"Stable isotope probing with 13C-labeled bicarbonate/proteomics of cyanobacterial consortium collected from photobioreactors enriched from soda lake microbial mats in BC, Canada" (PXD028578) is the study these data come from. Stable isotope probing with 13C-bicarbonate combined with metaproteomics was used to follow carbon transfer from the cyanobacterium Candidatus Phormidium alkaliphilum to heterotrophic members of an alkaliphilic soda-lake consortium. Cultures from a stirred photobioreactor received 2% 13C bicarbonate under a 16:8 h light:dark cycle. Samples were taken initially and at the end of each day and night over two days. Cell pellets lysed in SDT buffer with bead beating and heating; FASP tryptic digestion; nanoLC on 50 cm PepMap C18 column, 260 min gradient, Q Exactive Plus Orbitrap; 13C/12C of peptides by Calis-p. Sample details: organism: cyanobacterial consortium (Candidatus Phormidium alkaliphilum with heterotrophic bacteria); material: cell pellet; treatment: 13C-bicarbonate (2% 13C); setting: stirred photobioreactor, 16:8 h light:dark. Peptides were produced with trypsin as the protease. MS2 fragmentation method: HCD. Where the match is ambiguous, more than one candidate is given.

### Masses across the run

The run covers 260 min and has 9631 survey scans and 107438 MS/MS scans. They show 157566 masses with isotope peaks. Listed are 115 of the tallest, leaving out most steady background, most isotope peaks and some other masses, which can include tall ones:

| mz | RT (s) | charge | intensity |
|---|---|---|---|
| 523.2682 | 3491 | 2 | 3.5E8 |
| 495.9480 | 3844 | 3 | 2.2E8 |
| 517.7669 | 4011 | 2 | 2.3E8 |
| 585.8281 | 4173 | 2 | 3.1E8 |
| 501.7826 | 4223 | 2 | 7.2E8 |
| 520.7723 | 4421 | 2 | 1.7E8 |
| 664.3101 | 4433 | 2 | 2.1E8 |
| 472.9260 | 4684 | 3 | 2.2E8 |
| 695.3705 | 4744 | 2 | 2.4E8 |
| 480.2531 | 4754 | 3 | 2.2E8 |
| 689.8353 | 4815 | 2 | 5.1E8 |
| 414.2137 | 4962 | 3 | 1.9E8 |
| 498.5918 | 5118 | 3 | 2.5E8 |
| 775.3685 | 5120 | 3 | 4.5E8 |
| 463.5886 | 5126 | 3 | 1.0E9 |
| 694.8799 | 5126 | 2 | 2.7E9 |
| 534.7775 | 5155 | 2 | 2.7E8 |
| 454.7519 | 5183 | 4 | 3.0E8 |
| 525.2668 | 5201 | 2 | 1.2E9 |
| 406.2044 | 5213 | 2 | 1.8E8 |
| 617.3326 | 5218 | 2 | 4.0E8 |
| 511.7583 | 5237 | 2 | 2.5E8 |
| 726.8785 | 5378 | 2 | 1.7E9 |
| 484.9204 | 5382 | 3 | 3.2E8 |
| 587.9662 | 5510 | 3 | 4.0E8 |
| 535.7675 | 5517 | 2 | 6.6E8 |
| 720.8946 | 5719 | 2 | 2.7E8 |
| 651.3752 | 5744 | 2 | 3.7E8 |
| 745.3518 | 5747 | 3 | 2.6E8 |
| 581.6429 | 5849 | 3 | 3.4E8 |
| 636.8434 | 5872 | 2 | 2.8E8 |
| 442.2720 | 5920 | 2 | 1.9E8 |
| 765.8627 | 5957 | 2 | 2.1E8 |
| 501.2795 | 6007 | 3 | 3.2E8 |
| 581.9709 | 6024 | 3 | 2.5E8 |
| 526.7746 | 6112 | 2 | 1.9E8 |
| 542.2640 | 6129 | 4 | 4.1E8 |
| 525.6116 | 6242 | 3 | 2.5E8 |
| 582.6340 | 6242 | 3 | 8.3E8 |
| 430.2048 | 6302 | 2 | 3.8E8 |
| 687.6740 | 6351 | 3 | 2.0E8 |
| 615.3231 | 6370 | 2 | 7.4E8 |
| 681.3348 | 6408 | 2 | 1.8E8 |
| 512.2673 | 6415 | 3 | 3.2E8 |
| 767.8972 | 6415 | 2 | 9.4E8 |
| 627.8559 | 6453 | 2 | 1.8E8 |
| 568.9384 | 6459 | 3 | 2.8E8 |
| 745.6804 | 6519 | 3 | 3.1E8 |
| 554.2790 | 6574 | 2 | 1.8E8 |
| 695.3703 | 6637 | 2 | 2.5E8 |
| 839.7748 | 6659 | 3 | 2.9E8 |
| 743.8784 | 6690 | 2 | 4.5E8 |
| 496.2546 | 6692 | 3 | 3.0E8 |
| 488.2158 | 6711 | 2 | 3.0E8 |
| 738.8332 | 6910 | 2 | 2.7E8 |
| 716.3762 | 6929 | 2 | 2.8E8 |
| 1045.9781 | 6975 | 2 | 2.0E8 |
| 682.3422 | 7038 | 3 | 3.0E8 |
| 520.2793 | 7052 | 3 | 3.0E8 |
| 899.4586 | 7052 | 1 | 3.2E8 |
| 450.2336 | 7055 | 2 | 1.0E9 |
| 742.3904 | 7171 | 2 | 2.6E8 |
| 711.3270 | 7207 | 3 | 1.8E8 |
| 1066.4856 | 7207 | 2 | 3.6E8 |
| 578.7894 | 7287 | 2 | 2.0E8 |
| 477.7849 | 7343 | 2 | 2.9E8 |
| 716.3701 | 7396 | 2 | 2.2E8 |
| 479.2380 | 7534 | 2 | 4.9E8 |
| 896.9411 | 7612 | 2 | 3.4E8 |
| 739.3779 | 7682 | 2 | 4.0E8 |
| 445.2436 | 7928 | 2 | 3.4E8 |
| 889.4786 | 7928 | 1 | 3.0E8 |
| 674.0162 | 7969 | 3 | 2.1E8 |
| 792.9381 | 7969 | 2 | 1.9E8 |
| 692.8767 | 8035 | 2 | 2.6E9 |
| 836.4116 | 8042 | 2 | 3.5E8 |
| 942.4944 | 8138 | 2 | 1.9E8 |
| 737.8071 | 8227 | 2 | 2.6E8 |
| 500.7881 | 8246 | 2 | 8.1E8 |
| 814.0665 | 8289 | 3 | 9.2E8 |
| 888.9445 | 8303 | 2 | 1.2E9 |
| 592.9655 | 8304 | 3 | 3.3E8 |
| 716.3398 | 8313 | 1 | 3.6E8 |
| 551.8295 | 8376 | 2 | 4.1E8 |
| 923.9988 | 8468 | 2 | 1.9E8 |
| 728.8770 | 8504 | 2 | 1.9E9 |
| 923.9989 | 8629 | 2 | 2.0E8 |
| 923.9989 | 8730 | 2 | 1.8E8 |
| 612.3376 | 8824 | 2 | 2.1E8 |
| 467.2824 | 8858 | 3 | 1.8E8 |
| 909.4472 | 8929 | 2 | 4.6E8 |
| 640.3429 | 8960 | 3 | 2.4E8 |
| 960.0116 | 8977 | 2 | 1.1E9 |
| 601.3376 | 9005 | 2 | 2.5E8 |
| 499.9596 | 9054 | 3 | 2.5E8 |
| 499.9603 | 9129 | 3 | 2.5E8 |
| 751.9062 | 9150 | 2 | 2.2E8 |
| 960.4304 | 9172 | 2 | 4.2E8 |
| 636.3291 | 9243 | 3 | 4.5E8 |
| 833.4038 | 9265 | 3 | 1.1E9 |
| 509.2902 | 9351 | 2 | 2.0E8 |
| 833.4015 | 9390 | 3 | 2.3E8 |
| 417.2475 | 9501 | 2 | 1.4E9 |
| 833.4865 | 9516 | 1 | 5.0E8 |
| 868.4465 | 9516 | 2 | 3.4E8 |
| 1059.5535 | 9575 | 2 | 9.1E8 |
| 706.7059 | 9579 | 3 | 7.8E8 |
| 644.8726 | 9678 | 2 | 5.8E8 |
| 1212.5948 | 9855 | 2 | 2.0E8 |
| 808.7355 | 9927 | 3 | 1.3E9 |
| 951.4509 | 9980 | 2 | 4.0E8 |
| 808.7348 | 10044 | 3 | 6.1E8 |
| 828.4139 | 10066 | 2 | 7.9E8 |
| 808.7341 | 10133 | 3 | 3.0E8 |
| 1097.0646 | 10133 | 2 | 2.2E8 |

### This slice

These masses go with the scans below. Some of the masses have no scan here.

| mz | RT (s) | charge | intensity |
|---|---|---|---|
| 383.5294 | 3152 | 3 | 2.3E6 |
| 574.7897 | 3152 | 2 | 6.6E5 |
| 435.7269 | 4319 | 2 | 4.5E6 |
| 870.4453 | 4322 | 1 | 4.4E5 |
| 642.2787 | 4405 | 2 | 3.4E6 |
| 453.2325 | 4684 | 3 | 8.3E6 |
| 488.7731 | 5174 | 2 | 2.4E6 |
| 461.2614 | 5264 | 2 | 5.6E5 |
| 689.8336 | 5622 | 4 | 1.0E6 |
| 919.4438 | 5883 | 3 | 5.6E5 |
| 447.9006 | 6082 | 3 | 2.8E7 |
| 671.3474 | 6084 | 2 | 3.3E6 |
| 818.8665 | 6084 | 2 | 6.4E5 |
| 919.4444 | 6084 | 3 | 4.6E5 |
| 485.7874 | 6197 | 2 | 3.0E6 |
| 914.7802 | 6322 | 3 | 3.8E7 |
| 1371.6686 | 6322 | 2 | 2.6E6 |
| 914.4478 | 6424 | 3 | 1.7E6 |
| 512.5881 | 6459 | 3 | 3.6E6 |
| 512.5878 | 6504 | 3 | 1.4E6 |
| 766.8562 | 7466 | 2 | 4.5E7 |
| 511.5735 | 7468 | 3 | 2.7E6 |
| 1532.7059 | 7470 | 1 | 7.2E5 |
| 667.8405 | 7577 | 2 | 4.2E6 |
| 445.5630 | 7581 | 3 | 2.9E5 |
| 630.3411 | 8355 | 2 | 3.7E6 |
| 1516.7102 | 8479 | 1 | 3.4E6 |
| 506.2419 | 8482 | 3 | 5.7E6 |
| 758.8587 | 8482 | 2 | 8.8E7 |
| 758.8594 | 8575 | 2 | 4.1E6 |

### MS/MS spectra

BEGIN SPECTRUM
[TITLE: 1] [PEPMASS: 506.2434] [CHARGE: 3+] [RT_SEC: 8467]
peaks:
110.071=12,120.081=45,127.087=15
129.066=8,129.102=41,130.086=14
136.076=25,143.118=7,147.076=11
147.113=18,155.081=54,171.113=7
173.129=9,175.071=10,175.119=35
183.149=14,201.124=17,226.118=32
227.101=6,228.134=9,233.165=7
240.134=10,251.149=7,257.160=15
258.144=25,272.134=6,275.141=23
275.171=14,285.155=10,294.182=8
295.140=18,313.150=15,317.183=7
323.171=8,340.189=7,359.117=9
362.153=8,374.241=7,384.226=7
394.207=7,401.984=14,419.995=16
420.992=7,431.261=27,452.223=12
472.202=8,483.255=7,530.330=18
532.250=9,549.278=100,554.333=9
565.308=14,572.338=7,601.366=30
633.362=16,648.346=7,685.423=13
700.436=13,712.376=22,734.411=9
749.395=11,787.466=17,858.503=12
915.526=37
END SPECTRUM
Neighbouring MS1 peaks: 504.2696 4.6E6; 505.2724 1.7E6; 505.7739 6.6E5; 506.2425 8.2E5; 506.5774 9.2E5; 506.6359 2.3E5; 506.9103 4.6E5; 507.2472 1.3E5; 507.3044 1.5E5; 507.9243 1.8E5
Peak identities:
| m/z | ion |
|---|---|
| 120.08 | Imm-F |
| 136.08 | Imm-Y |
| 147.08 | a2 |
| 175.07 | b2 |
| 175.12 | y1 |
| 272.13 | y2-NH3 |
| 275.14 | y4^2 |
| 359.12 | b4-H2O |
| 452.22 | y3 |
| 472.20 | b5-H2O |
| 532.25 | y4-NH3 |
| 549.28 | y4 |
| 648.35 | y5 |
| 749.40 | y6 |
Top candidate: SSDSIFMTVPYNR
Estimated probability: 0.99
Lower-ranked matches: none close

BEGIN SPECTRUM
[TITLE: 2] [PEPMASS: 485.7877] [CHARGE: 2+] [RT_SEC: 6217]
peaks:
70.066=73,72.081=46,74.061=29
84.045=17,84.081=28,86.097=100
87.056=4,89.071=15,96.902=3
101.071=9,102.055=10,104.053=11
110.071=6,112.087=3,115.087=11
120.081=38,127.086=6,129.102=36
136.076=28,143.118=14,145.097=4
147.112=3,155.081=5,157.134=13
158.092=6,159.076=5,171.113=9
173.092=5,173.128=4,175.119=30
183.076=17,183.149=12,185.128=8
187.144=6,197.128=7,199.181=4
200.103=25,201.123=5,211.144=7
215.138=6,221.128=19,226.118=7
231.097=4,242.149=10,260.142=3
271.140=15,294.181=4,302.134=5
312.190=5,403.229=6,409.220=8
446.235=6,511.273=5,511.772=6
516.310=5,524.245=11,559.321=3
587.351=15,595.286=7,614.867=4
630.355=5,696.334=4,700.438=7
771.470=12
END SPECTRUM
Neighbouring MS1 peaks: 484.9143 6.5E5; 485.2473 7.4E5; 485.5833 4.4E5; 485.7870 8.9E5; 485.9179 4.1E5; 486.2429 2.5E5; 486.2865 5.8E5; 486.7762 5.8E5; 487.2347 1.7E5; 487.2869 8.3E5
Peak identities:
| m/z | ion |
|---|---|
| 84.05 | Imm-Q-NH3 |
| 86.10 | Imm-L/I |
| 101.07 | Imm-Q |
| 112.09 | Imm-R-NH3 |
| 158.09 | y1-NH3 |
| 175.12 | y1 |
| 183.08 | b2-NH3 |
| 200.10 | b2 |
| 271.14 | b3 |
| 294.18 | y5^2 |
| 403.23 | y3 |
| 516.31 | y4 |
| 587.35 | y5 |
| 700.44 | y6 |
| 771.47 | y7 |
Top candidate: AQAIALLDR
Estimated probability: 0.99
Lower-ranked matches: none close

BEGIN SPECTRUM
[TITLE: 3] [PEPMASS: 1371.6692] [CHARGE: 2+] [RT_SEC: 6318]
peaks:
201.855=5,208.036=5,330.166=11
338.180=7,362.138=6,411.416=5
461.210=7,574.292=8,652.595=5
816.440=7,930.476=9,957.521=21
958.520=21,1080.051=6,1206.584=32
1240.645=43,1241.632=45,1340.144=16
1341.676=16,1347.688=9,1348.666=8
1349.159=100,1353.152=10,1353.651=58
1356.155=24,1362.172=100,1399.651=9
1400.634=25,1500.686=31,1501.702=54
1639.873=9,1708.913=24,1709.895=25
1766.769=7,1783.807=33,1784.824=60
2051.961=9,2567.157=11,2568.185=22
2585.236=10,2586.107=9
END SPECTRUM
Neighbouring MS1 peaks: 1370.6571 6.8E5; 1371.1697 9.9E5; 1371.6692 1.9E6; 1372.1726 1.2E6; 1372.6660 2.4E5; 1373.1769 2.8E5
Peak identities:
| m/z | ion |
|---|---|
| 330.17 | b3 |
| 338.18 | y2 |
| 362.14 | int TEM |
| 461.21 | b4 |
| 574.29 | b5 |
| 957.52 | b8 |
| 958.52 | b8 iso1 |
| 1240.65 | b11 |
| 1341.68 | b12 |
| 1362.17 | precursor-NH3^2 |
| 1399.65 | y15 |
| 1500.69 | y16 |
| 1501.70 | y16 iso1 |
| 1766.77 | y19-NH3 |
| 1783.81 | y19 |
| 1784.82 | y19 iso1 |
Top candidate: VTEMIVQRPGETPSLGGGSSSGTSSYR with an M+2 precursor
Estimated probability: 0.90
Lower-ranked matches: none close

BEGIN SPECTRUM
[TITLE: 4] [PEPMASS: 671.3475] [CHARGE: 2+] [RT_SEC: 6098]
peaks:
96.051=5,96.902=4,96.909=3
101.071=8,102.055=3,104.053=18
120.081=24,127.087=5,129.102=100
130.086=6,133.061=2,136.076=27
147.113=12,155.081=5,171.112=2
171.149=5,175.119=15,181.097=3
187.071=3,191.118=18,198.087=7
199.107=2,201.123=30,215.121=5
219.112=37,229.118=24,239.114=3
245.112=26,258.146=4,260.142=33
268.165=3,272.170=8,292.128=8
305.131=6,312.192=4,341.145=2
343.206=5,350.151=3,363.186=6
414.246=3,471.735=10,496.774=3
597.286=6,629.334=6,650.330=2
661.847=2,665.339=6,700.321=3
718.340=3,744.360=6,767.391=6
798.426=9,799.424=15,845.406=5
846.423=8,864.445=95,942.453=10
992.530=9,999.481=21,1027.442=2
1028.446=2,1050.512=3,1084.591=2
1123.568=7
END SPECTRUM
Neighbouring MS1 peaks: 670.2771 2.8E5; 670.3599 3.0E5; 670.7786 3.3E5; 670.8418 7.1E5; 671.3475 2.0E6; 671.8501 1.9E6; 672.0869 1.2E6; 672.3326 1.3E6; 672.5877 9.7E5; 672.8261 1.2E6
Peak identities:
| m/z | ion |
|---|---|
| 102.06 | Imm-E |
| 104.05 | Imm-M |
| 120.08 | Imm-F |
| 129.10 | y1-H2O |
| 130.09 | y1-NH3 |
| 147.11 | y1 |
| 191.12 | a2 |
| 219.11 | b2 |
| 258.15 | y2-H2O |
| 268.17 | int PGL |
| 350.15 | b3 |
| 363.19 | y3 |
| 496.77 | y9^2 |
| 597.29 | y5 |
| 767.39 | y7 |
| 846.42 | y8-H2O |
| 864.45 | y8 |
| 992.53 | y9 |
| 1123.57 | y10 |
Top candidate: FAMKPGLSFSEK
Estimated probability: 0.99
Lower-ranked matches: none close

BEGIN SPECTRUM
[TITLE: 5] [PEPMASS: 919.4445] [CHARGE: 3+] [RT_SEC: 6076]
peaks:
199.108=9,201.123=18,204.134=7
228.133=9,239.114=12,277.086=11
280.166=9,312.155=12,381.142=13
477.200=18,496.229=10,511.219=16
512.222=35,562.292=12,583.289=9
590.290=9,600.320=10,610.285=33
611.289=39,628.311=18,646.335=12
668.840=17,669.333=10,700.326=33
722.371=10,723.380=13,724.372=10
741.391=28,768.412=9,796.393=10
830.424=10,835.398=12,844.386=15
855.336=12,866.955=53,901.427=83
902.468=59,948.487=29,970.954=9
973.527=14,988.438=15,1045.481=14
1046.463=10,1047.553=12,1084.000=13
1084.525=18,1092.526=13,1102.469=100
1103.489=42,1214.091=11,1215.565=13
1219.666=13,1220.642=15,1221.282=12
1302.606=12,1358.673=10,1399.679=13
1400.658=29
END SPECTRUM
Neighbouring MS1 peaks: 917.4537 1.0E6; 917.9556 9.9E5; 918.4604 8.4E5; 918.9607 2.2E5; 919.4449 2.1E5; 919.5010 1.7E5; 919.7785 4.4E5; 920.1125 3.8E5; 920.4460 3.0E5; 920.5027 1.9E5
Peak identities:
| m/z | ion |
|---|---|
| 201.12 | b2 |
| 228.13 | int LGG |
| 312.16 | b3-H2O |
| 477.20 | b4 |
| 562.29 | a5 |
| 590.29 | b5 |
| 700.33 | y15^2 |
| 844.39 | y8 |
| 973.53 | b8 |
| 988.44 | y10 |
| 1102.47 | y12 |
| 1214.09 | y24^2 |
| 1215.57 | y13 |
| 1302.61 | y14 |
Top candidate: VTEM(+15.99)IVQRPGETPSLGGGSSSGTSSYR
Estimated probability: 0.90
Lower-ranked matches: none close

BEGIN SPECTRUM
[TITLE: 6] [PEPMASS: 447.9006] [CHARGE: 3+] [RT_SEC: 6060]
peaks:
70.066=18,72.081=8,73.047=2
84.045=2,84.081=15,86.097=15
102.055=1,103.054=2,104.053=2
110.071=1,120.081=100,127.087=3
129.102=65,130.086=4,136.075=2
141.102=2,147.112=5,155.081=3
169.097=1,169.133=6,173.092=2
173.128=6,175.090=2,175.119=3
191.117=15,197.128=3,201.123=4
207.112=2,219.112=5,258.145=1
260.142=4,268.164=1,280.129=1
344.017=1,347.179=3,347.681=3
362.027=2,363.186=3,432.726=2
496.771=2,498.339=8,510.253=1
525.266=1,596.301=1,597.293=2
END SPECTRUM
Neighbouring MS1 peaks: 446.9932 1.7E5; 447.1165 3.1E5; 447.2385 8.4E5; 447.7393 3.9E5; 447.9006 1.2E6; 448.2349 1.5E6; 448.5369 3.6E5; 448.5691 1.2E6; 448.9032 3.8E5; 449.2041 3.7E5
The same neutral mass as scan 4, at another charge. Shared peaks include that scan's b2, y1, y3, y5 and y9^2.
Peak identities:
| m/z | ion |
|---|---|
| 70.07 | Imm-P |
| 84.05 | Imm-E-H2O |
| 84.08 | Imm-K-NH3 |
| 86.10 | Imm-L/I |
| 102.06 | Imm-E |
| 104.05 | Imm-M |
| 120.08 | Imm-F |
| 127.09 | int PG-CO |
| 129.10 | y1-H2O |
| 130.09 | y1-NH3 |
| 147.11 | y1 |
| 155.08 | int PG |
| 173.09 | y3-H2O^2 |
| 173.13 | int LS-CO |
| 191.12 | a2 |
| 201.12 | int LS |
| 219.11 | b2 |
| 258.15 | y2-H2O |
| 260.14 | int MK |
| 268.16 | int PGL |
| 347.18 | y6-NH3^2 |
| 363.19 | y3 |
| 432.73 | y8^2 |
| 496.77 | y9^2 |
| 510.25 | y4 |
| 597.29 | y5 |
Top candidate: FAMKPGLSFSEK
Estimated probability: 0.99
Lower-ranked matches: none close

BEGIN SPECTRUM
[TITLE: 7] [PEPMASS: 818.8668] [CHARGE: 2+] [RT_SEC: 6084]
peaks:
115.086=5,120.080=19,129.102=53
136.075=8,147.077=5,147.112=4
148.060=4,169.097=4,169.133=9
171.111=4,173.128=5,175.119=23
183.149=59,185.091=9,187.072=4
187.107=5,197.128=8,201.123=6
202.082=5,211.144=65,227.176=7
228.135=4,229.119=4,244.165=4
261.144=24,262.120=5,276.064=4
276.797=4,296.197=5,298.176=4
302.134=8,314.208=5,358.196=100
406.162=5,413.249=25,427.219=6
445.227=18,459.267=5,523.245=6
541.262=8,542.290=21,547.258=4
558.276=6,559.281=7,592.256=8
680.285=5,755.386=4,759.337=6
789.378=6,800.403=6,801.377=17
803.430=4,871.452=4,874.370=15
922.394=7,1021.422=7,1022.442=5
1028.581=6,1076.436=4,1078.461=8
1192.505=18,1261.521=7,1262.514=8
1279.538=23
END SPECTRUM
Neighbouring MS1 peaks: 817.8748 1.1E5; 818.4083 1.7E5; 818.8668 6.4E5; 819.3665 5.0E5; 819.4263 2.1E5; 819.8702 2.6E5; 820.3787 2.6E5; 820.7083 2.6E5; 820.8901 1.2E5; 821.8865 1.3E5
Peak identities:
| m/z | ion |
|---|---|
| 120.08 | Imm-F |
| 148.06 | y1 |
| 183.15 | int PL-CO |
| 185.09 | int SP |
| 187.07 | int EG |
| 201.12 | int VE-CO |
| 202.08 | int NS |
| 211.14 | int PL |
| 229.12 | int VE |
| 261.14 | y2 |
| 276.06 | int C(+57.02)D |
| 298.18 | int SPL |
| 358.20 | y3 |
| 413.25 | b5 |
| 427.22 | y4-H2O |
| 445.23 | y4 |
| 541.26 | y5-H2O |
| 542.29 | b6 |
| 559.28 | y5 |
| 680.29 | b14-NH3^2 |
| 759.34 | b8 |
| 874.37 | b9 |
| 1021.42 | b10 |
| 1078.46 | b11 |
| 1192.51 | b12 |
| 1261.52 | b13-H2O |
| 1262.51 | b13-NH3 |
| 1279.54 | b13 |
Top candidate: GGAKVEGC(+57.02)DFGNSPLE
Estimated probability: 0.99
Lower-ranked matches: none close

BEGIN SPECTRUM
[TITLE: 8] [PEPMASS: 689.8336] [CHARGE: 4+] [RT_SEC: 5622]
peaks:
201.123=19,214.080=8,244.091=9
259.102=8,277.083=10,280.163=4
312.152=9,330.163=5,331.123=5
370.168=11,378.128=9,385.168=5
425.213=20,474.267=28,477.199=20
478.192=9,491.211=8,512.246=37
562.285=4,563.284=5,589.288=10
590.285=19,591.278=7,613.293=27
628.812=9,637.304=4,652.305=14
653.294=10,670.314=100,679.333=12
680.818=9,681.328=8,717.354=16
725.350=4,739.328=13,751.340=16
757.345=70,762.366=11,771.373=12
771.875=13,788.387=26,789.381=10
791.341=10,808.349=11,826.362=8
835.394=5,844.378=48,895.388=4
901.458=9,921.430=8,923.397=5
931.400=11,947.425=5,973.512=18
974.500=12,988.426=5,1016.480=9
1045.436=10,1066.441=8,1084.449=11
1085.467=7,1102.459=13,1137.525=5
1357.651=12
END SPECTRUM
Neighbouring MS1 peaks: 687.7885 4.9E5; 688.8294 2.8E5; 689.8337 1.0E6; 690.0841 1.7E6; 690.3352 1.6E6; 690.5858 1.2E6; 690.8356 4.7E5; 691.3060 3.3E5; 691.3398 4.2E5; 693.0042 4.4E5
Same neutral mass as scan 5, at another charge, but 8 min earlier. The peaks in common include that scan's b2, b4, b5, b8, y8, y10 and y12.
Peak identities:
| m/z | ion |
|---|---|
| 201.12 | b2 |
| 259.10 | int GGGS |
| 277.08 | int EM(+15.99) |
| 312.15 | b3-H2O |
| 330.16 | b3 |
| 370.17 | y7-H2O^2 |
| 385.17 | int PGET |
| 425.21 | y3 |
| 477.20 | b4 |
| 512.25 | y4 |
| 562.29 | a5 |
| 590.29 | b5 |
| 613.29 | y5 |
| 628.81 | b11^2 |
| 652.31 | y6-H2O |
| 653.29 | y6-NH3 |
| 670.31 | y6 |
| 679.33 | b12^2 |
| 739.33 | y7-H2O |
| 757.35 | y7 |
| 762.37 | b14-H2O^2 |
| 771.37 | b14^2 |
| 771.88 | b14^2 iso1 |
| 826.36 | y8-H2O |
| 844.38 | y8 |
| 931.40 | y9 |
| 973.51 | b8 |
| 988.43 | y10 |
| 1045.44 | y11 |
| 1084.45 | y12-H2O |
| 1102.46 | y12 |
| 1357.65 | b12 |
Top candidate: VTEM(+15.99)IVQRPGETPSLGGGSSSGTSSYR
Estimated probability: 0.99
Lower-ranked matches: none close

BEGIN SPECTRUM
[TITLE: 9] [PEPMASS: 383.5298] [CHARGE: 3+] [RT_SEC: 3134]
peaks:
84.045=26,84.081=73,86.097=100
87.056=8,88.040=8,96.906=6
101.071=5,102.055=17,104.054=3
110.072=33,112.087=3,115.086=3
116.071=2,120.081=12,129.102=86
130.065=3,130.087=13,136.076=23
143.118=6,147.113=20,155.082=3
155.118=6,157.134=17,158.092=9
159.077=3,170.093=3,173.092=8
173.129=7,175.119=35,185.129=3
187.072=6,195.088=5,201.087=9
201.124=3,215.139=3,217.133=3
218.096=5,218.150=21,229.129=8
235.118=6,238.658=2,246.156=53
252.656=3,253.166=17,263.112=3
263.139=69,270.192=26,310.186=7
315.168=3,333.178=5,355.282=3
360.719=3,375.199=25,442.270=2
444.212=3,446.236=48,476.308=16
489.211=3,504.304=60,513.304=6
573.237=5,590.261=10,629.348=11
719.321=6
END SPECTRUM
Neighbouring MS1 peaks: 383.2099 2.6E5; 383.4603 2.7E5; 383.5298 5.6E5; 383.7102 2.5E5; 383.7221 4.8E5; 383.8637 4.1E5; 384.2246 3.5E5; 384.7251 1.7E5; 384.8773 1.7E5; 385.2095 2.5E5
Peak identities:
| m/z | ion |
|---|---|
| 84.05 | Imm-E-H2O |
| 84.08 | Imm-K-NH3 |
| 86.10 | Imm-L/I |
| 87.06 | a1 |
| 88.04 | Imm-D |
| 102.06 | Imm-E |
| 104.05 | Imm-M |
| 112.09 | Imm-R-NH3 |
| 158.09 | y1-NH3 |
| 175.12 | y1 |
| 218.10 | a2 |
| 229.13 | y2-NH3 |
| 246.16 | y2 |
| 375.20 | y3 |
| 446.24 | y4 |
| 489.21 | b4 |
| 573.24 | b5-NH3 |
| 590.26 | b5 |
Top candidate: NMKDTLAEAR
Estimated probability: 0.99
Lower-ranked matches: none close

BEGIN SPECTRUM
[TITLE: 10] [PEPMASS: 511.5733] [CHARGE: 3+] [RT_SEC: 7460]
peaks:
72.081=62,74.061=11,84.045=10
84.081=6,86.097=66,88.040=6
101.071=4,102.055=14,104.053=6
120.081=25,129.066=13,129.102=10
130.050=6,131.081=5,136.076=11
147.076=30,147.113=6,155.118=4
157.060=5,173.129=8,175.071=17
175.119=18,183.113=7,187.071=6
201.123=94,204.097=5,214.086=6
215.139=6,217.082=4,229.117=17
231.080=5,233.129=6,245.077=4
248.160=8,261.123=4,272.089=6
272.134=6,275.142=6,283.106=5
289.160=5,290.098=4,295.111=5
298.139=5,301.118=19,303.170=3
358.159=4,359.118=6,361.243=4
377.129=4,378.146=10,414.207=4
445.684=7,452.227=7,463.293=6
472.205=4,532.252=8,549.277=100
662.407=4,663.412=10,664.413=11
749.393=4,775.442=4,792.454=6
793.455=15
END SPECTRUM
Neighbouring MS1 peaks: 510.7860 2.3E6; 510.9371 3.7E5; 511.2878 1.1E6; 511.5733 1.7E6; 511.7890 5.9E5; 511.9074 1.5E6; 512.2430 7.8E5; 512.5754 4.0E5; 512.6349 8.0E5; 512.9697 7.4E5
Against scan 1, this peptide measures about 15.99 Da heavier. Recurring here: that scan's b2, y1, y3, y4, y4^2 and y6.
Peak identities:
| m/z | ion |
|---|---|
| 72.08 | Imm-V |
| 74.06 | Imm-T |
| 86.10 | Imm-L/I |
| 88.04 | Imm-D |
| 104.05 | Imm-M |
| 120.08 | Imm-F |
| 136.08 | Imm-Y |
| 147.08 | a2 |
| 157.06 | b2-H2O |
| 173.13 | int SI-CO |
| 175.07 | b2 |
| 175.12 | y1 |
| 183.11 | int SI-H2O |
| 201.12 | int SI |
| 233.13 | int PY-CO |
| 261.12 | int PY |
| 272.09 | b3-H2O |
| 272.13 | y2-NH3 |
| 275.14 | y4^2 |
| 289.16 | y2 |
| 290.10 | b3 |
| 295.11 | int FM(+15.99) |
| 359.12 | b4-H2O |
| 377.13 | b4 |
| 452.23 | y3 |
| 472.21 | b5-H2O |
| 532.25 | y4-NH3 |
| 549.28 | y4 |
| 749.39 | y6 |
Top candidate: SSDSIFM(+15.99)TVPYNR
Estimated probability: 0.99
Lower-ranked matches: none close

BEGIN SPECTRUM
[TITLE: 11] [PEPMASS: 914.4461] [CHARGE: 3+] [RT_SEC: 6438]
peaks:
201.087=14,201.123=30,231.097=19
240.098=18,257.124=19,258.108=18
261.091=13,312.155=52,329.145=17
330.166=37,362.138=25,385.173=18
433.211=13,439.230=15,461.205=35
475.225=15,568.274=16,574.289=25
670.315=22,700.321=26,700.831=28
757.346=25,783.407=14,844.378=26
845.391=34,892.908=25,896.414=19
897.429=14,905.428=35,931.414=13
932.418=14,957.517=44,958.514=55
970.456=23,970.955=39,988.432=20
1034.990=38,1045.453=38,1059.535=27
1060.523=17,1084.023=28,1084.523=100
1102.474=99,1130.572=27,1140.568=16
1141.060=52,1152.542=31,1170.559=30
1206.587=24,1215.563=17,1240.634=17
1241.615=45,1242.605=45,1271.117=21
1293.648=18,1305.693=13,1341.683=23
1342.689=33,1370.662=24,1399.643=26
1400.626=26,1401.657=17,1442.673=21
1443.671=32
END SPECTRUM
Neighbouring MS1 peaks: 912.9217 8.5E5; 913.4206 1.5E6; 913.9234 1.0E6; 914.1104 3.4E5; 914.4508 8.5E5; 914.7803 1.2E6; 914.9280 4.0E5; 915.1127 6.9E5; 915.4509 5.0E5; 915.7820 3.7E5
Peak identities:
| m/z | ion |
|---|---|
| 201.12 | b2 |
| 312.16 | b3-H2O |
| 330.17 | b3 |
| 362.14 | int TEM |
| 385.17 | int PGET |
| 433.21 | a4 |
| 461.21 | b4 |
| 475.23 | int TEMI |
| 574.29 | b5 |
| 670.32 | y6 |
| 700.32 | y15^2 |
| 757.35 | y7 |
| 783.41 | b7-H2O |
| 844.38 | y8 |
| 931.41 | y9 |
| 932.42 | y9 iso1 |
| 957.52 | b8 |
| 958.51 | b8 iso1 |
| 970.46 | y20^2 |
| 970.96 | y20^2 iso1 |
| 988.43 | y10 |
| 1045.45 | y11 |
| 1084.02 | y22^2 |
| 1084.52 | y22^2 iso1 |
| 1102.47 | y12 |
| 1140.57 | y23^2 |
| 1141.06 | y23^2 iso1 |
| 1215.56 | y13 |
| 1240.63 | b11 |
| 1341.68 | b12 |
| 1342.69 | b12 iso1 |
| 1370.66 | precursor^2 |
| 1399.64 | y15 |
Top candidate: VTEMIVQRPGETPSLGGGSSSGTSSYR with an M+1 precursor
Estimated probability: 0.98
Lower-ranked matches: none close

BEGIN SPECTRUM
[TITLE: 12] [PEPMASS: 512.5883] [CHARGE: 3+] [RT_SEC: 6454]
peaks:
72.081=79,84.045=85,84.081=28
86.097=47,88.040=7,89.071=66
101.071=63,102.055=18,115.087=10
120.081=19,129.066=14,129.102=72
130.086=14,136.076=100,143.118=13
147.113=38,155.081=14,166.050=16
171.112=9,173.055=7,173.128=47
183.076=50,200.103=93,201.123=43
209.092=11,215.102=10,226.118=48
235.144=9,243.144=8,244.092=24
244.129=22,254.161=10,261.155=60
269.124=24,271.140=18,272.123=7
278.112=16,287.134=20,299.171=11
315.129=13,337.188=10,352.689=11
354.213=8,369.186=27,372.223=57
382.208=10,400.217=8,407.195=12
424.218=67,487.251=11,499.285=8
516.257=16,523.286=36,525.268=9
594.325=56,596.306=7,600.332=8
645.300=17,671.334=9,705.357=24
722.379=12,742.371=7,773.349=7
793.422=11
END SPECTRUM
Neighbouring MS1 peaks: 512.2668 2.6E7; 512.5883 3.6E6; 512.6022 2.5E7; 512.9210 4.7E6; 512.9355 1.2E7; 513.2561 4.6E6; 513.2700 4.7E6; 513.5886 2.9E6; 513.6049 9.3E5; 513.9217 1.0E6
Peak identities:
| m/z | ion |
|---|---|
| 84.05 | Imm-E-H2O |
| 84.08 | Imm-K-NH3 |
| 86.10 | Imm-L/I |
| 88.04 | Imm-D |
| 101.07 | Imm-Q |
| 102.06 | Imm-E |
| 120.08 | Imm-F |
| 129.10 | y1-H2O |
| 130.09 | y1-NH3 |
| 136.08 | Imm-Y |
| 147.11 | y1 |
| 244.13 | y4^2 |
| 254.16 | b2 |
| 354.21 | y3-H2O |
| 369.19 | b3 |
| 372.22 | y3 |
| 382.21 | y6^2 |
| 487.25 | y4 |
| 516.26 | b4 |
| 600.33 | y5 |
| 645.30 | b5 |
| 773.35 | b6 |
Top candidate: RPDFEQYIDPQK
Estimated probability: 0.99
Lower-ranked matches: none close

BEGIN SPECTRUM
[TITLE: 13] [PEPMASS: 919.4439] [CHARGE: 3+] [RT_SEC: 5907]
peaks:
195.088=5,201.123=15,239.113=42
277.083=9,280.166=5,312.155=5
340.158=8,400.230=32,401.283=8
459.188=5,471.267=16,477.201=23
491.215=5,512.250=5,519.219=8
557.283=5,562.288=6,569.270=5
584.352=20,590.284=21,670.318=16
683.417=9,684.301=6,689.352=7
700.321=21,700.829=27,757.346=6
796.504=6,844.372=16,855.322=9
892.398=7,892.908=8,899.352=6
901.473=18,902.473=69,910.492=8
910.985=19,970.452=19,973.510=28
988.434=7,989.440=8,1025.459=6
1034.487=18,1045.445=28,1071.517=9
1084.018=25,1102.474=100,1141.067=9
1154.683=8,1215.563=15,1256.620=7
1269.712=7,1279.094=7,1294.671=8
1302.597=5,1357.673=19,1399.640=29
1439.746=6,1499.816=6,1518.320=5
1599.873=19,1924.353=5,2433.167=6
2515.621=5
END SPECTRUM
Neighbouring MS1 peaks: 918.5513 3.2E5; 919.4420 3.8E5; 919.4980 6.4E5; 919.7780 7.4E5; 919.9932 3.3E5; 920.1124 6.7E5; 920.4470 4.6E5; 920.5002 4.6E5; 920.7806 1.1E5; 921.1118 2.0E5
Same precursor as scan 5, but 3 min earlier. Shared peaks include that scan's b5, b8, y8, y10, y12, y13, y14 and y15^2.
Peak identities:
| m/z | ion |
|---|---|
| 201.12 | b2 |
| 277.08 | int EM(+15.99) |
| 312.16 | b3-H2O |
| 459.19 | b4-H2O |
| 477.20 | b4 |
| 491.22 | int TEM(+15.99)I |
| 512.25 | y4 |
| 562.29 | a5 |
| 590.28 | b5 |
| 670.32 | y6 |
| 689.35 | b6 |
| 700.32 | y15^2 |
| 700.83 | y15^2 iso1 |
| 757.35 | y7 |
| 844.37 | y8 |
| 892.40 | y19^2 |
| 892.91 | y19^2 iso1 |
| 970.45 | y20^2 |
| 973.51 | b8 |
| 988.43 | y10 |
| 989.44 | y10 iso1 |
| 1034.49 | y21^2 |
| 1045.45 | y11 |
| 1084.02 | y22^2 |
| 1102.47 | y12 |
| 1215.56 | y13 |
| 1256.62 | b11 |
| 1302.60 | y14 |
| 1357.67 | b12 |
| 1399.64 | y15 |
Top candidate: VTEM(+15.99)IVQRPGETPSLGGGSSSGTSSYR
Estimated probability: 0.99
Lower-ranked matches: none close

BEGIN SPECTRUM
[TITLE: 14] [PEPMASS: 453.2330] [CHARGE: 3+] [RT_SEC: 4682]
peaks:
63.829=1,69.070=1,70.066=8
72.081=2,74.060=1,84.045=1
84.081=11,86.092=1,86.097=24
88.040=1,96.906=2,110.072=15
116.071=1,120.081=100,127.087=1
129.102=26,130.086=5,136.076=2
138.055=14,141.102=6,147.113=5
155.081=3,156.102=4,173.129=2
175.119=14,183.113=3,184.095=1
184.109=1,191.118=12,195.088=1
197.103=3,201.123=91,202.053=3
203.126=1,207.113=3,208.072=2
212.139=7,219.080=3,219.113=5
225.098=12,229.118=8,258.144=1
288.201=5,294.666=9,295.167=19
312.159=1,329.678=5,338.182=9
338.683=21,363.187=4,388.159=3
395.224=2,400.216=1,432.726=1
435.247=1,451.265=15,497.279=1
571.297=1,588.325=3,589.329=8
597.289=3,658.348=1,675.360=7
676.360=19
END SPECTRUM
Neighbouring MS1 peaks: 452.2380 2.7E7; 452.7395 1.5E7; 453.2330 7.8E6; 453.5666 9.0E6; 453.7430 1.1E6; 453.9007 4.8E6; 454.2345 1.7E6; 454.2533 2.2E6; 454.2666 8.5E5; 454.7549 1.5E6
Against scan 4, the neutral mass is about 16.00 Da heavier. Shared peaks include scan 4's b2, y1, y3 and y5.
Peak identities:
| m/z | ion |
|---|---|
| 70.07 | Imm-P |
| 74.06 | y1^2 |
| 84.05 | Imm-E-H2O |
| 84.08 | Imm-K-NH3 |
| 86.10 | Imm-L/I |
| 120.08 | Imm-F |
| 129.10 | y1-H2O |
| 130.09 | y1-NH3 |
| 147.11 | y1 |
| 191.12 | a2 |
| 219.11 | b2 |
| 258.14 | y2-H2O |
| 363.19 | y3 |
| 432.73 | y8^2 |
| 597.29 | y5 |
Top candidate: FAM(+15.99)KPGLSFSEK
Estimated probability: 0.90
Lower-ranked matches: none close

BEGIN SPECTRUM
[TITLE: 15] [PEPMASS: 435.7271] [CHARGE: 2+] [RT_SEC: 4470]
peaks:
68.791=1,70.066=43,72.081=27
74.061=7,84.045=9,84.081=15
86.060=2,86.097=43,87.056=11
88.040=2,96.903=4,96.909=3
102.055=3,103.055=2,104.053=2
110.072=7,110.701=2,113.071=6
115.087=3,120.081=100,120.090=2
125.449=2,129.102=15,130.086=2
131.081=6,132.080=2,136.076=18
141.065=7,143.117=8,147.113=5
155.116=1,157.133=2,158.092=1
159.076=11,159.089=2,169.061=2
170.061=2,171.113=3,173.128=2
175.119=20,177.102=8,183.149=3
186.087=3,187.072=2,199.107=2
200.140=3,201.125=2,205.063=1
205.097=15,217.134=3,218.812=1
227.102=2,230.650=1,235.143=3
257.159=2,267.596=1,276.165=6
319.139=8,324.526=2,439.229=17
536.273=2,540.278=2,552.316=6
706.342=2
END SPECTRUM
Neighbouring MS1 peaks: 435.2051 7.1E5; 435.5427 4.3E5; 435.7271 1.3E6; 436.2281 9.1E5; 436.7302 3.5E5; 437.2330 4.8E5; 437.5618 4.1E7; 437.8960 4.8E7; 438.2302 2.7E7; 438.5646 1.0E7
Peak identities:
| m/z | ion |
|---|---|
| 74.06 | Imm-T |
| 86.10 | Imm-L/I |
| 87.06 | Imm-N |
| 120.08 | Imm-F |
| 136.08 | Imm-Y |
| 158.09 | y1-NH3 |
| 175.12 | y1 |
| 177.10 | a2 |
| 205.10 | b2 |
| 276.17 | y2 |
| 319.14 | b3 |
| 439.23 | y3 |
| 552.32 | y4 |
| 706.34 | y6-NH3 |
Top candidate: FGNIYTR
Estimated probability: 0.95
Lower-ranked matches: none close

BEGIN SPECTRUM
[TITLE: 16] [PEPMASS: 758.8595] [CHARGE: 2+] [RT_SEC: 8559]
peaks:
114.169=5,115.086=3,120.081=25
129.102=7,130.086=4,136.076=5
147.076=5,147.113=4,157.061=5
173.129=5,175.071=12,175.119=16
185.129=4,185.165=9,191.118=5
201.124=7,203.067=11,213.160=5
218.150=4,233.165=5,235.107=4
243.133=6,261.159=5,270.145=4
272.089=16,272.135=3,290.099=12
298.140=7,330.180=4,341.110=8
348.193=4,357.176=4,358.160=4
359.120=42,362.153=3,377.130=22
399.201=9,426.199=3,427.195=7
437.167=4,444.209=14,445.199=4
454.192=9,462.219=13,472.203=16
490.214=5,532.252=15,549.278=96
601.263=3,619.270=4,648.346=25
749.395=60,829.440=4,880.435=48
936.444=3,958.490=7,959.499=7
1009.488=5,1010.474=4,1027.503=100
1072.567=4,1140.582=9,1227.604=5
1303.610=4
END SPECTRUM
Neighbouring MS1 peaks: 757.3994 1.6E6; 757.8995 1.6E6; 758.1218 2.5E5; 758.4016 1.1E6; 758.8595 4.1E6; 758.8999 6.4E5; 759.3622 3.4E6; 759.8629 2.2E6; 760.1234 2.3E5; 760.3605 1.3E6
Same neutral mass as scan 1, at another charge, but 2 min later. Shared peaks include that scan's b2, y1, y4, y5 and y6.
Peak identities:
| m/z | ion |
|---|---|
| 120.08 | Imm-F |
| 136.08 | Imm-Y |
| 147.08 | a2 |
| 157.06 | b2-H2O |
| 173.13 | int SI-CO |
| 175.07 | b2 |
| 175.12 | y1 |
| 201.12 | int SI |
| 203.07 | int SD |
| 233.17 | int IF-CO |
| 261.16 | int IF |
| 272.09 | b3-H2O |
| 272.14 | y2-NH3 |
| 290.10 | b3 |
| 330.18 | int SIF-H2O |
| 348.19 | int SIF |
| 359.12 | b4-H2O |
| 377.13 | b4 |
| 462.22 | a5 |
| 472.20 | b5-H2O |
| 490.21 | b5 |
| 532.25 | y4-NH3 |
| 549.28 | y4 |
| 619.27 | b6-H2O |
| 648.35 | y5 |
| 749.40 | y6 |
| 880.44 | y7 |
| 1009.49 | y8-H2O |
| 1010.47 | y8-NH3 |
| 1027.50 | y8 |
| 1140.58 | y9 |
Top candidate: SSDSIFMTVPYNR
Estimated probability: 0.99
Lower-ranked matches: none close

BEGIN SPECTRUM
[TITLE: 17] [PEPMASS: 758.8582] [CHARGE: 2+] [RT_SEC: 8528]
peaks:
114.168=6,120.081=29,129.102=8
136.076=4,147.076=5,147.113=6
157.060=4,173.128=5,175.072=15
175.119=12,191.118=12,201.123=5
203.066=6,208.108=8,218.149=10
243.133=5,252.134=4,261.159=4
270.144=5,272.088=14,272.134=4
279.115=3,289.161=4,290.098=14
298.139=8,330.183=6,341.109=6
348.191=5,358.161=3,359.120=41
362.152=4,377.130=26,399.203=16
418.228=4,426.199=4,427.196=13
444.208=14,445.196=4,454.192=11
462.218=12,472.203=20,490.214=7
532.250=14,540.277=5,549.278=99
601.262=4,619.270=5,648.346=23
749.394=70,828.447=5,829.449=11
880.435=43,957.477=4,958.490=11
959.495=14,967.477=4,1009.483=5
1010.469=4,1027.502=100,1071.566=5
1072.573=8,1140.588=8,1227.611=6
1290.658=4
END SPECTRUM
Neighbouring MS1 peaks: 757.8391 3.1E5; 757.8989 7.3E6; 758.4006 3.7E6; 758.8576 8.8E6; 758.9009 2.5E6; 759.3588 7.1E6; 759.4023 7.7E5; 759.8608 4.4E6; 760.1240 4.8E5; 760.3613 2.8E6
Same precursor as scan 16. Recurring here: scan 16's b5, y1, y4, y5, y6, y7, y8 and y9.
Peak identities:
| m/z | ion |
|---|---|
| 120.08 | Imm-F |
| 136.08 | Imm-Y |
| 147.08 | a2 |
| 157.06 | b2-H2O |
| 173.13 | int SI-CO |
| 175.07 | b2 |
| 175.12 | y1 |
| 201.12 | int SI |
| 203.07 | int SD |
| 261.16 | int IF |
| 272.09 | b3-H2O |
| 272.13 | y2-NH3 |
| 279.12 | int FM |
| 289.16 | y2 |
| 290.10 | b3 |
| 330.18 | int SIF-H2O |
| 348.19 | int SIF |
| 359.12 | b4-H2O |
| 377.13 | b4 |
| 462.22 | a5 |
| 472.20 | b5-H2O |
| 490.21 | b5 |
| 532.25 | y4-NH3 |
| 549.28 | y4 |
| 619.27 | b6-H2O |
| 648.35 | y5 |
| 749.39 | y6 |
| 880.44 | y7 |
| 1010.47 | y8-NH3 |
| 1027.50 | y8 |
| 1140.59 | y9 |
| 1227.61 | y10 |
Top candidate: SSDSIFMTVPYNR
Estimated probability: 0.99
Lower-ranked matches: none close

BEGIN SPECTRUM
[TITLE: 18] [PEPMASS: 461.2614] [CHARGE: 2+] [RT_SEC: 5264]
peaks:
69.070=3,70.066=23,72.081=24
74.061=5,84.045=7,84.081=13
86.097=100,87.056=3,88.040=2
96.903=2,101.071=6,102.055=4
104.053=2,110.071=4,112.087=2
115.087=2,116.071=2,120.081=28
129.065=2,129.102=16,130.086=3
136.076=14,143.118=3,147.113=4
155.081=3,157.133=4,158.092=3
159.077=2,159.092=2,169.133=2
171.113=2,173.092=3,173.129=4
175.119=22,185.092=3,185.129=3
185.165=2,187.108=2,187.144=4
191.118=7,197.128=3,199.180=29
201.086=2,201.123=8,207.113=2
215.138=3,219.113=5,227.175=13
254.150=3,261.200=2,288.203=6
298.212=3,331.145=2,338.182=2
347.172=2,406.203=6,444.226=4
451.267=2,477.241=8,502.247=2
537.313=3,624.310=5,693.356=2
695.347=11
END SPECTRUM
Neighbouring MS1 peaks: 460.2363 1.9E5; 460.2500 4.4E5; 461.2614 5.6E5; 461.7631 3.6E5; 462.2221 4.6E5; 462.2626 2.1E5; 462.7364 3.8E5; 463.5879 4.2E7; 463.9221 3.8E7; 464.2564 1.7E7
Peak identities:
| m/z | ion |
|---|---|
| 86.10 | Imm-L/I |
| 101.07 | int AG-CO |
| 112.09 | Imm-R-NH3 |
| 120.08 | Imm-F |
| 129.07 | int AG |
| 157.13 | int LA-CO |
| 158.09 | y1-NH3 |
| 175.12 | y1 |
| 185.13 | int LA |
| 191.12 | int AF-CO |
| 199.18 | a2 |
| 219.11 | int AF |
| 227.18 | b2 |
| 298.21 | b3 |
| 347.17 | int AFAG |
| 406.20 | y4 |
| 477.24 | y5 |
| 624.31 | y6 |
| 695.35 | y7 |
Top candidate: ILAFAGSSR
Estimated probability: 0.99
Lower-ranked matches: none close

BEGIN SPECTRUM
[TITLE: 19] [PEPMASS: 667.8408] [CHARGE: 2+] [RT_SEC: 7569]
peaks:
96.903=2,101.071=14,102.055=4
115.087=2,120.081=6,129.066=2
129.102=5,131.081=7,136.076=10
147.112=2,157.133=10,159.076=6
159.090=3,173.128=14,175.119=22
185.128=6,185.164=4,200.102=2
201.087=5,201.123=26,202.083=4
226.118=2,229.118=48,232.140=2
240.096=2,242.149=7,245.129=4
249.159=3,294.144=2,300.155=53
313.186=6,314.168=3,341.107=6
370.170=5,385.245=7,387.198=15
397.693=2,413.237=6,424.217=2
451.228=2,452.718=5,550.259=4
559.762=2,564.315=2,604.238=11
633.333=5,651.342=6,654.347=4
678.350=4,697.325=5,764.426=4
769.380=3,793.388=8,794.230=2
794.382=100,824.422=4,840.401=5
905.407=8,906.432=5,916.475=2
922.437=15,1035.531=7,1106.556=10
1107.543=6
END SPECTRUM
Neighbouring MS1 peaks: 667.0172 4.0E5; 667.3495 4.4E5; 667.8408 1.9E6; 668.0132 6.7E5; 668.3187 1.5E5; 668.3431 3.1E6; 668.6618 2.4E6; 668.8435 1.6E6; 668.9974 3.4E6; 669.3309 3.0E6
Peak identities:
| m/z | ion |
|---|---|
| 101.07 | Imm-Q |
| 102.06 | Imm-E |
| 120.08 | Imm-F |
| 136.08 | Imm-Y |
| 157.13 | int AL-CO |
| 175.12 | y1 |
| 185.13 | int AL |
| 201.09 | int EA |
| 201.12 | a2 |
| 226.12 | int QP |
| 229.12 | b2 |
| 242.15 | int LQ |
| 245.13 | int PF |
| 300.16 | b3 |
| 313.19 | int ALQ |
| 314.17 | int EAL |
| 370.17 | y3-NH3 |
| 385.25 | a4 |
| 387.20 | y3 |
| 397.69 | y6^2 |
| 413.24 | b4 |
| 452.72 | y7-H2O^2 |
| 550.26 | y4 |
| 697.33 | y5 |
| 794.38 | y6 |
| 905.41 | y7-NH3 |
| 922.44 | y7 |
| 1035.53 | y8 |
| 1106.56 | y9 |
Top candidate: VEALQPFYPDR
Estimated probability: 0.99
Lower-ranked matches: none close

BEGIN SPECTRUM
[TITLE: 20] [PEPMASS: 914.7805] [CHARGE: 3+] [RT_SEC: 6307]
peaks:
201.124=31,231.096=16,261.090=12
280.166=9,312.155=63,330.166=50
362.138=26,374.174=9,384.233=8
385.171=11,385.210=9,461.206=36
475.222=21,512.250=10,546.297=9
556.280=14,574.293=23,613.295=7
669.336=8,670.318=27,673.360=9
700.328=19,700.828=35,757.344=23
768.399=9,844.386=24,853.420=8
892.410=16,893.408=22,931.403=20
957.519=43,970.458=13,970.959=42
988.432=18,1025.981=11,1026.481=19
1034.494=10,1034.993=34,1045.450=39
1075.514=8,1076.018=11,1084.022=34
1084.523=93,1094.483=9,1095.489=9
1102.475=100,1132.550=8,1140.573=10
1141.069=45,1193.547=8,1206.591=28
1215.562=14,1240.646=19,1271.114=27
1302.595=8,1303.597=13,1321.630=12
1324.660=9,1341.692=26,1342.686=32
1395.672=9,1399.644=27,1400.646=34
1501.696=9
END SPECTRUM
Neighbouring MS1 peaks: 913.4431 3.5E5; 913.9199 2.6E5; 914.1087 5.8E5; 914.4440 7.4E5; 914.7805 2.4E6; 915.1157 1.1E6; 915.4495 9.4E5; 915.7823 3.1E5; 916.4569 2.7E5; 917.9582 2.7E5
Peak identities:
| m/z | ion |
|---|---|
| 201.12 | b2 |
| 231.10 | int TE |
| 261.09 | int EM |
| 312.16 | b3-H2O |
| 330.17 | b3 |
| 362.14 | int TEM |
| 374.17 | int EMI |
| 385.17 | int PGET |
| 461.21 | b4 |
| 475.22 | int TEMI |
| 512.25 | y4 |
| 546.30 | a5 |
| 556.28 | b5-H2O |
| 574.29 | b5 |
| 613.30 | y5 |
| 670.32 | y6 |
| 673.36 | b6 |
| 700.33 | y15^2 |
| 700.83 | y15^2 iso1 |
| 757.34 | y7 |
| 844.39 | y8 |
| 892.41 | y19^2 |
| 931.40 | y9 |
| 957.52 | b8 |
| 970.46 | y20^2 |
| 970.96 | y20^2 iso1 |
| 988.43 | y10 |
| 1025.98 | y21-NH3^2 |
| 1026.48 | y21-NH3^2 iso1 |
| 1034.49 | y21^2 |
| 1034.99 | y21^2 iso1 |
| 1045.45 | y11 |
| 1075.51 | y22-NH3^2 |
| 1076.02 | y22-NH3^2 iso1 |
| 1084.02 | y22^2 |
| 1084.52 | y22^2 iso1 |
| 1102.48 | y12 |
| 1140.57 | y23^2 |
| 1141.07 | y23^2 iso1 |
| 1193.55 | b25-NH3^2 |
| 1215.56 | y13 |
| 1240.65 | b11 |
| 1302.60 | y14 |
| 1303.60 | y14 iso1 |
| 1324.66 | b12-NH3 |
| 1341.69 | b12 |
| 1342.69 | b12 iso1 |
| 1399.64 | y15 |
| 1400.65 | y15 iso1 |
Top candidate: VTEMIVQRPGETPSLGGGSSSGTSSYR with an M+2 precursor
Estimated probability: 0.99
Lower-ranked matches: none close

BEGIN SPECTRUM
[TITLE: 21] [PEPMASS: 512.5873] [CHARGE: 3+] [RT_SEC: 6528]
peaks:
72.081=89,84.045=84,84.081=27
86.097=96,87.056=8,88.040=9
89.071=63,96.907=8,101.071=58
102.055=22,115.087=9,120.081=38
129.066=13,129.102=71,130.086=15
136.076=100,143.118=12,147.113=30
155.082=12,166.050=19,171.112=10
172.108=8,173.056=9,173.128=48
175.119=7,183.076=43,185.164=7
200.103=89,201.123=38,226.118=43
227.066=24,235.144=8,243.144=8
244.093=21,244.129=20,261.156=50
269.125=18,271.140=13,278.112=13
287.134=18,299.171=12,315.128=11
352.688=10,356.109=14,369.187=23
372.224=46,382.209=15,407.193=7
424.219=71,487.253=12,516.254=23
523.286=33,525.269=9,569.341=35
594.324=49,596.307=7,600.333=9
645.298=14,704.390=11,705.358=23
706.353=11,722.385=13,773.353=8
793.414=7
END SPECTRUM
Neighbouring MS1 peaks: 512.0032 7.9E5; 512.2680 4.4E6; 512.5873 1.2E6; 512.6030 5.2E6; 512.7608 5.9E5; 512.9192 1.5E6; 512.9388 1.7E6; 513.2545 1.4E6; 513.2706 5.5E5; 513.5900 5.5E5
The same precursor as scan 12. Shared peaks include scan 12's b4, b5, b6, y1, y3, y4, y4^2 and y5.
Peak identities:
| m/z | ion |
|---|---|
| 84.05 | Imm-E-H2O |
| 84.08 | Imm-K-NH3 |
| 86.10 | Imm-L/I |
| 88.04 | Imm-D |
| 101.07 | Imm-Q |
| 102.06 | Imm-E |
| 120.08 | Imm-F |
| 129.10 | y1-H2O |
| 130.09 | y1-NH3 |
| 136.08 | Imm-Y |
| 147.11 | y1 |
| 244.13 | y4^2 |
| 369.19 | b3 |
| 372.22 | y3 |
| 487.25 | y4 |
| 516.25 | b4 |
| 600.33 | y5 |
| 645.30 | b5 |
| 773.35 | b6 |
Top candidate: RPDFEQYIDPQK
Estimated probability: 0.99
Lower-ranked matches: none close

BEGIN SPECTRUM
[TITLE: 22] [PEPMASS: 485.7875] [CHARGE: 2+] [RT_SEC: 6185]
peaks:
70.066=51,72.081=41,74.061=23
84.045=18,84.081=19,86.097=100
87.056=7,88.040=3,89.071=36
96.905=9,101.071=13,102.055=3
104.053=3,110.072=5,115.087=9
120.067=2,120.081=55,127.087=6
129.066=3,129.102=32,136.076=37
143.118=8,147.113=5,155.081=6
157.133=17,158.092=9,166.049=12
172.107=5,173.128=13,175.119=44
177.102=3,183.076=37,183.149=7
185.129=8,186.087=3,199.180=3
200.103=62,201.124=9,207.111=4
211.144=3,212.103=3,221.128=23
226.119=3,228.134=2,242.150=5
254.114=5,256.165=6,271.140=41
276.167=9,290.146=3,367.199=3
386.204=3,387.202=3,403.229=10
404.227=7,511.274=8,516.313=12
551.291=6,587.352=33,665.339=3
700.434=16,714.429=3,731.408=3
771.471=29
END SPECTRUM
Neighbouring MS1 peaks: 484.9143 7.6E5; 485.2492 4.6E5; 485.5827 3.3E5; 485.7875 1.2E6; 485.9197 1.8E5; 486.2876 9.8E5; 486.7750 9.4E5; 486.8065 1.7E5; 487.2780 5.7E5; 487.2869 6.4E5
Same precursor as scan 2. Recurring here: scan 2's b2, b3, y1, y3, y4, y5, y6 and y7.
Peak identities:
| m/z | ion |
|---|---|
| 84.05 | Imm-Q-NH3 |
| 86.10 | Imm-L/I |
| 88.04 | Imm-D |
| 101.07 | Imm-Q |
| 157.13 | int AI-CO |
| 158.09 | y1-NH3 |
| 172.11 | a2 |
| 175.12 | y1 |
| 183.08 | b2-NH3 |
| 185.13 | int AI |
| 200.10 | b2 |
| 254.11 | b3-NH3 |
| 256.17 | int AIA |
| 271.14 | b3 |
| 290.15 | y2 |
| 367.20 | b4-NH3 |
| 386.20 | y3-NH3 |
| 403.23 | y3 |
| 516.31 | y4 |
| 587.35 | y5 |
| 700.43 | y6 |
| 771.47 | y7 |
Top candidate: AQAIALLDR
Estimated probability: 0.99
Lower-ranked matches: none close

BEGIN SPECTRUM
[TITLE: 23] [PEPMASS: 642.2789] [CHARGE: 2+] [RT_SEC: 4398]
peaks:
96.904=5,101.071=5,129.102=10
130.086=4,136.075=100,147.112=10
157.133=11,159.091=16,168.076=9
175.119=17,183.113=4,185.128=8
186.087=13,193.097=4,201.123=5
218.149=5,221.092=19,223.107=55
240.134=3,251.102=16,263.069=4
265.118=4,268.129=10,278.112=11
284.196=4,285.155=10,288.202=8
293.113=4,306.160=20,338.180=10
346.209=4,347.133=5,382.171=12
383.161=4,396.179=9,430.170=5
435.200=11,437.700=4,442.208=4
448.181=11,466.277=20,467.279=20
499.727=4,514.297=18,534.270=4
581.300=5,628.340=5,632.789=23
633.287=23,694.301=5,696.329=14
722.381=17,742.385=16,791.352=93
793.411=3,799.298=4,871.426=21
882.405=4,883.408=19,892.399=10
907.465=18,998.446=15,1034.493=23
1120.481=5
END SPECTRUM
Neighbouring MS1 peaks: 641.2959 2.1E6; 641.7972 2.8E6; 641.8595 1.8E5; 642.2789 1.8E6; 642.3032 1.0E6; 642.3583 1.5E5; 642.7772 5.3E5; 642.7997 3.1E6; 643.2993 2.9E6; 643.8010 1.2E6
Peak identities:
| m/z | ion |
|---|---|
| 136.08 | Imm-Y |
| 175.12 | y1 |
| 193.10 | a2 |
| 221.09 | b2 |
| 278.11 | b3 |
| 306.16 | y2 |
| 396.18 | y6^2 |
| 435.20 | y3 |
| 437.70 | y7-H2O^2 |
| 534.27 | y4 |
| 694.30 | y5 |
| 791.35 | y6 |
| 892.40 | y7 |
| 1120.48 | y10 |
Top candidate: YGGNTPC(+57.02)VEMR
Estimated probability: 0.99
Lower-ranked matches: none close
Apparently also in the isolation window: SYYENNPELR [z=2] - b2 251.10, y2 288.20, y4 514.30, y5 628.34, y6 742.39, y7 871.43, y8 1034.49

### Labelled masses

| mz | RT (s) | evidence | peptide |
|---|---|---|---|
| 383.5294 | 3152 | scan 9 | NMKDTLAEAR |
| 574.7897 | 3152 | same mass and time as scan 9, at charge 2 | NMKDTLAEAR |
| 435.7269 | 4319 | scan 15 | FGNIYTR |
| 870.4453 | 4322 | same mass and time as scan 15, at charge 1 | FGNIYTR |
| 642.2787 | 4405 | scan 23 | YGGNTPC(+57.02)VEMR |
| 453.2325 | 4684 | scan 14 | FAM(+15.99)KPGLSFSEK |
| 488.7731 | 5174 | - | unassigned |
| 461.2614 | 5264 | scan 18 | ILAFAGSSR |
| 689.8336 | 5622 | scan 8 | VTEM(+15.99)IVQRPGETPSLGGGSSSGTSSYR |
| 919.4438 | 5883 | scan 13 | VTEM(+15.99)IVQRPGETPSLGGGSSSGTSSYR |
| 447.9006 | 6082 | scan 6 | FAMKPGLSFSEK |
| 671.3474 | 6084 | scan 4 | FAMKPGLSFSEK |
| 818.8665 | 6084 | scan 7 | GGAKVEGC(+57.02)DFGNSPLE |
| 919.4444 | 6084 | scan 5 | VTEM(+15.99)IVQRPGETPSLGGGSSSGTSSYR |
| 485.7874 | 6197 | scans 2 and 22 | AQAIALLDR |
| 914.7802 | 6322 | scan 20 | VTEMIVQRPGETPSLGGGSSSGTSSYR with an M+2 precursor |
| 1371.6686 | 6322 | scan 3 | VTEMIVQRPGETPSLGGGSSSGTSSYR with an M+2 precursor |
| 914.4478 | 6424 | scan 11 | VTEMIVQRPGETPSLGGGSSSGTSSYR with an M+1 precursor |
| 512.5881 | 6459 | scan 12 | RPDFEQYIDPQK |
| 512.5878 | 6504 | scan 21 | RPDFEQYIDPQK |
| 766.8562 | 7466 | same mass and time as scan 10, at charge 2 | SSDSIFM(+15.99)TVPYNR |
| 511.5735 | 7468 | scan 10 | SSDSIFM(+15.99)TVPYNR |
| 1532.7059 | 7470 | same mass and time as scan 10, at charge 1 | SSDSIFM(+15.99)TVPYNR |
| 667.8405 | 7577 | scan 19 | VEALQPFYPDR |
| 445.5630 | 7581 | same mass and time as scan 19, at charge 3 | VEALQPFYPDR |
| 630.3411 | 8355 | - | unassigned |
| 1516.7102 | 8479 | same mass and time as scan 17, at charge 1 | SSDSIFMTVPYNR |
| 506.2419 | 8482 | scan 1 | SSDSIFMTVPYNR |
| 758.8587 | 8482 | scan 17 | SSDSIFMTVPYNR |
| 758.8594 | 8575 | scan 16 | SSDSIFMTVPYNR |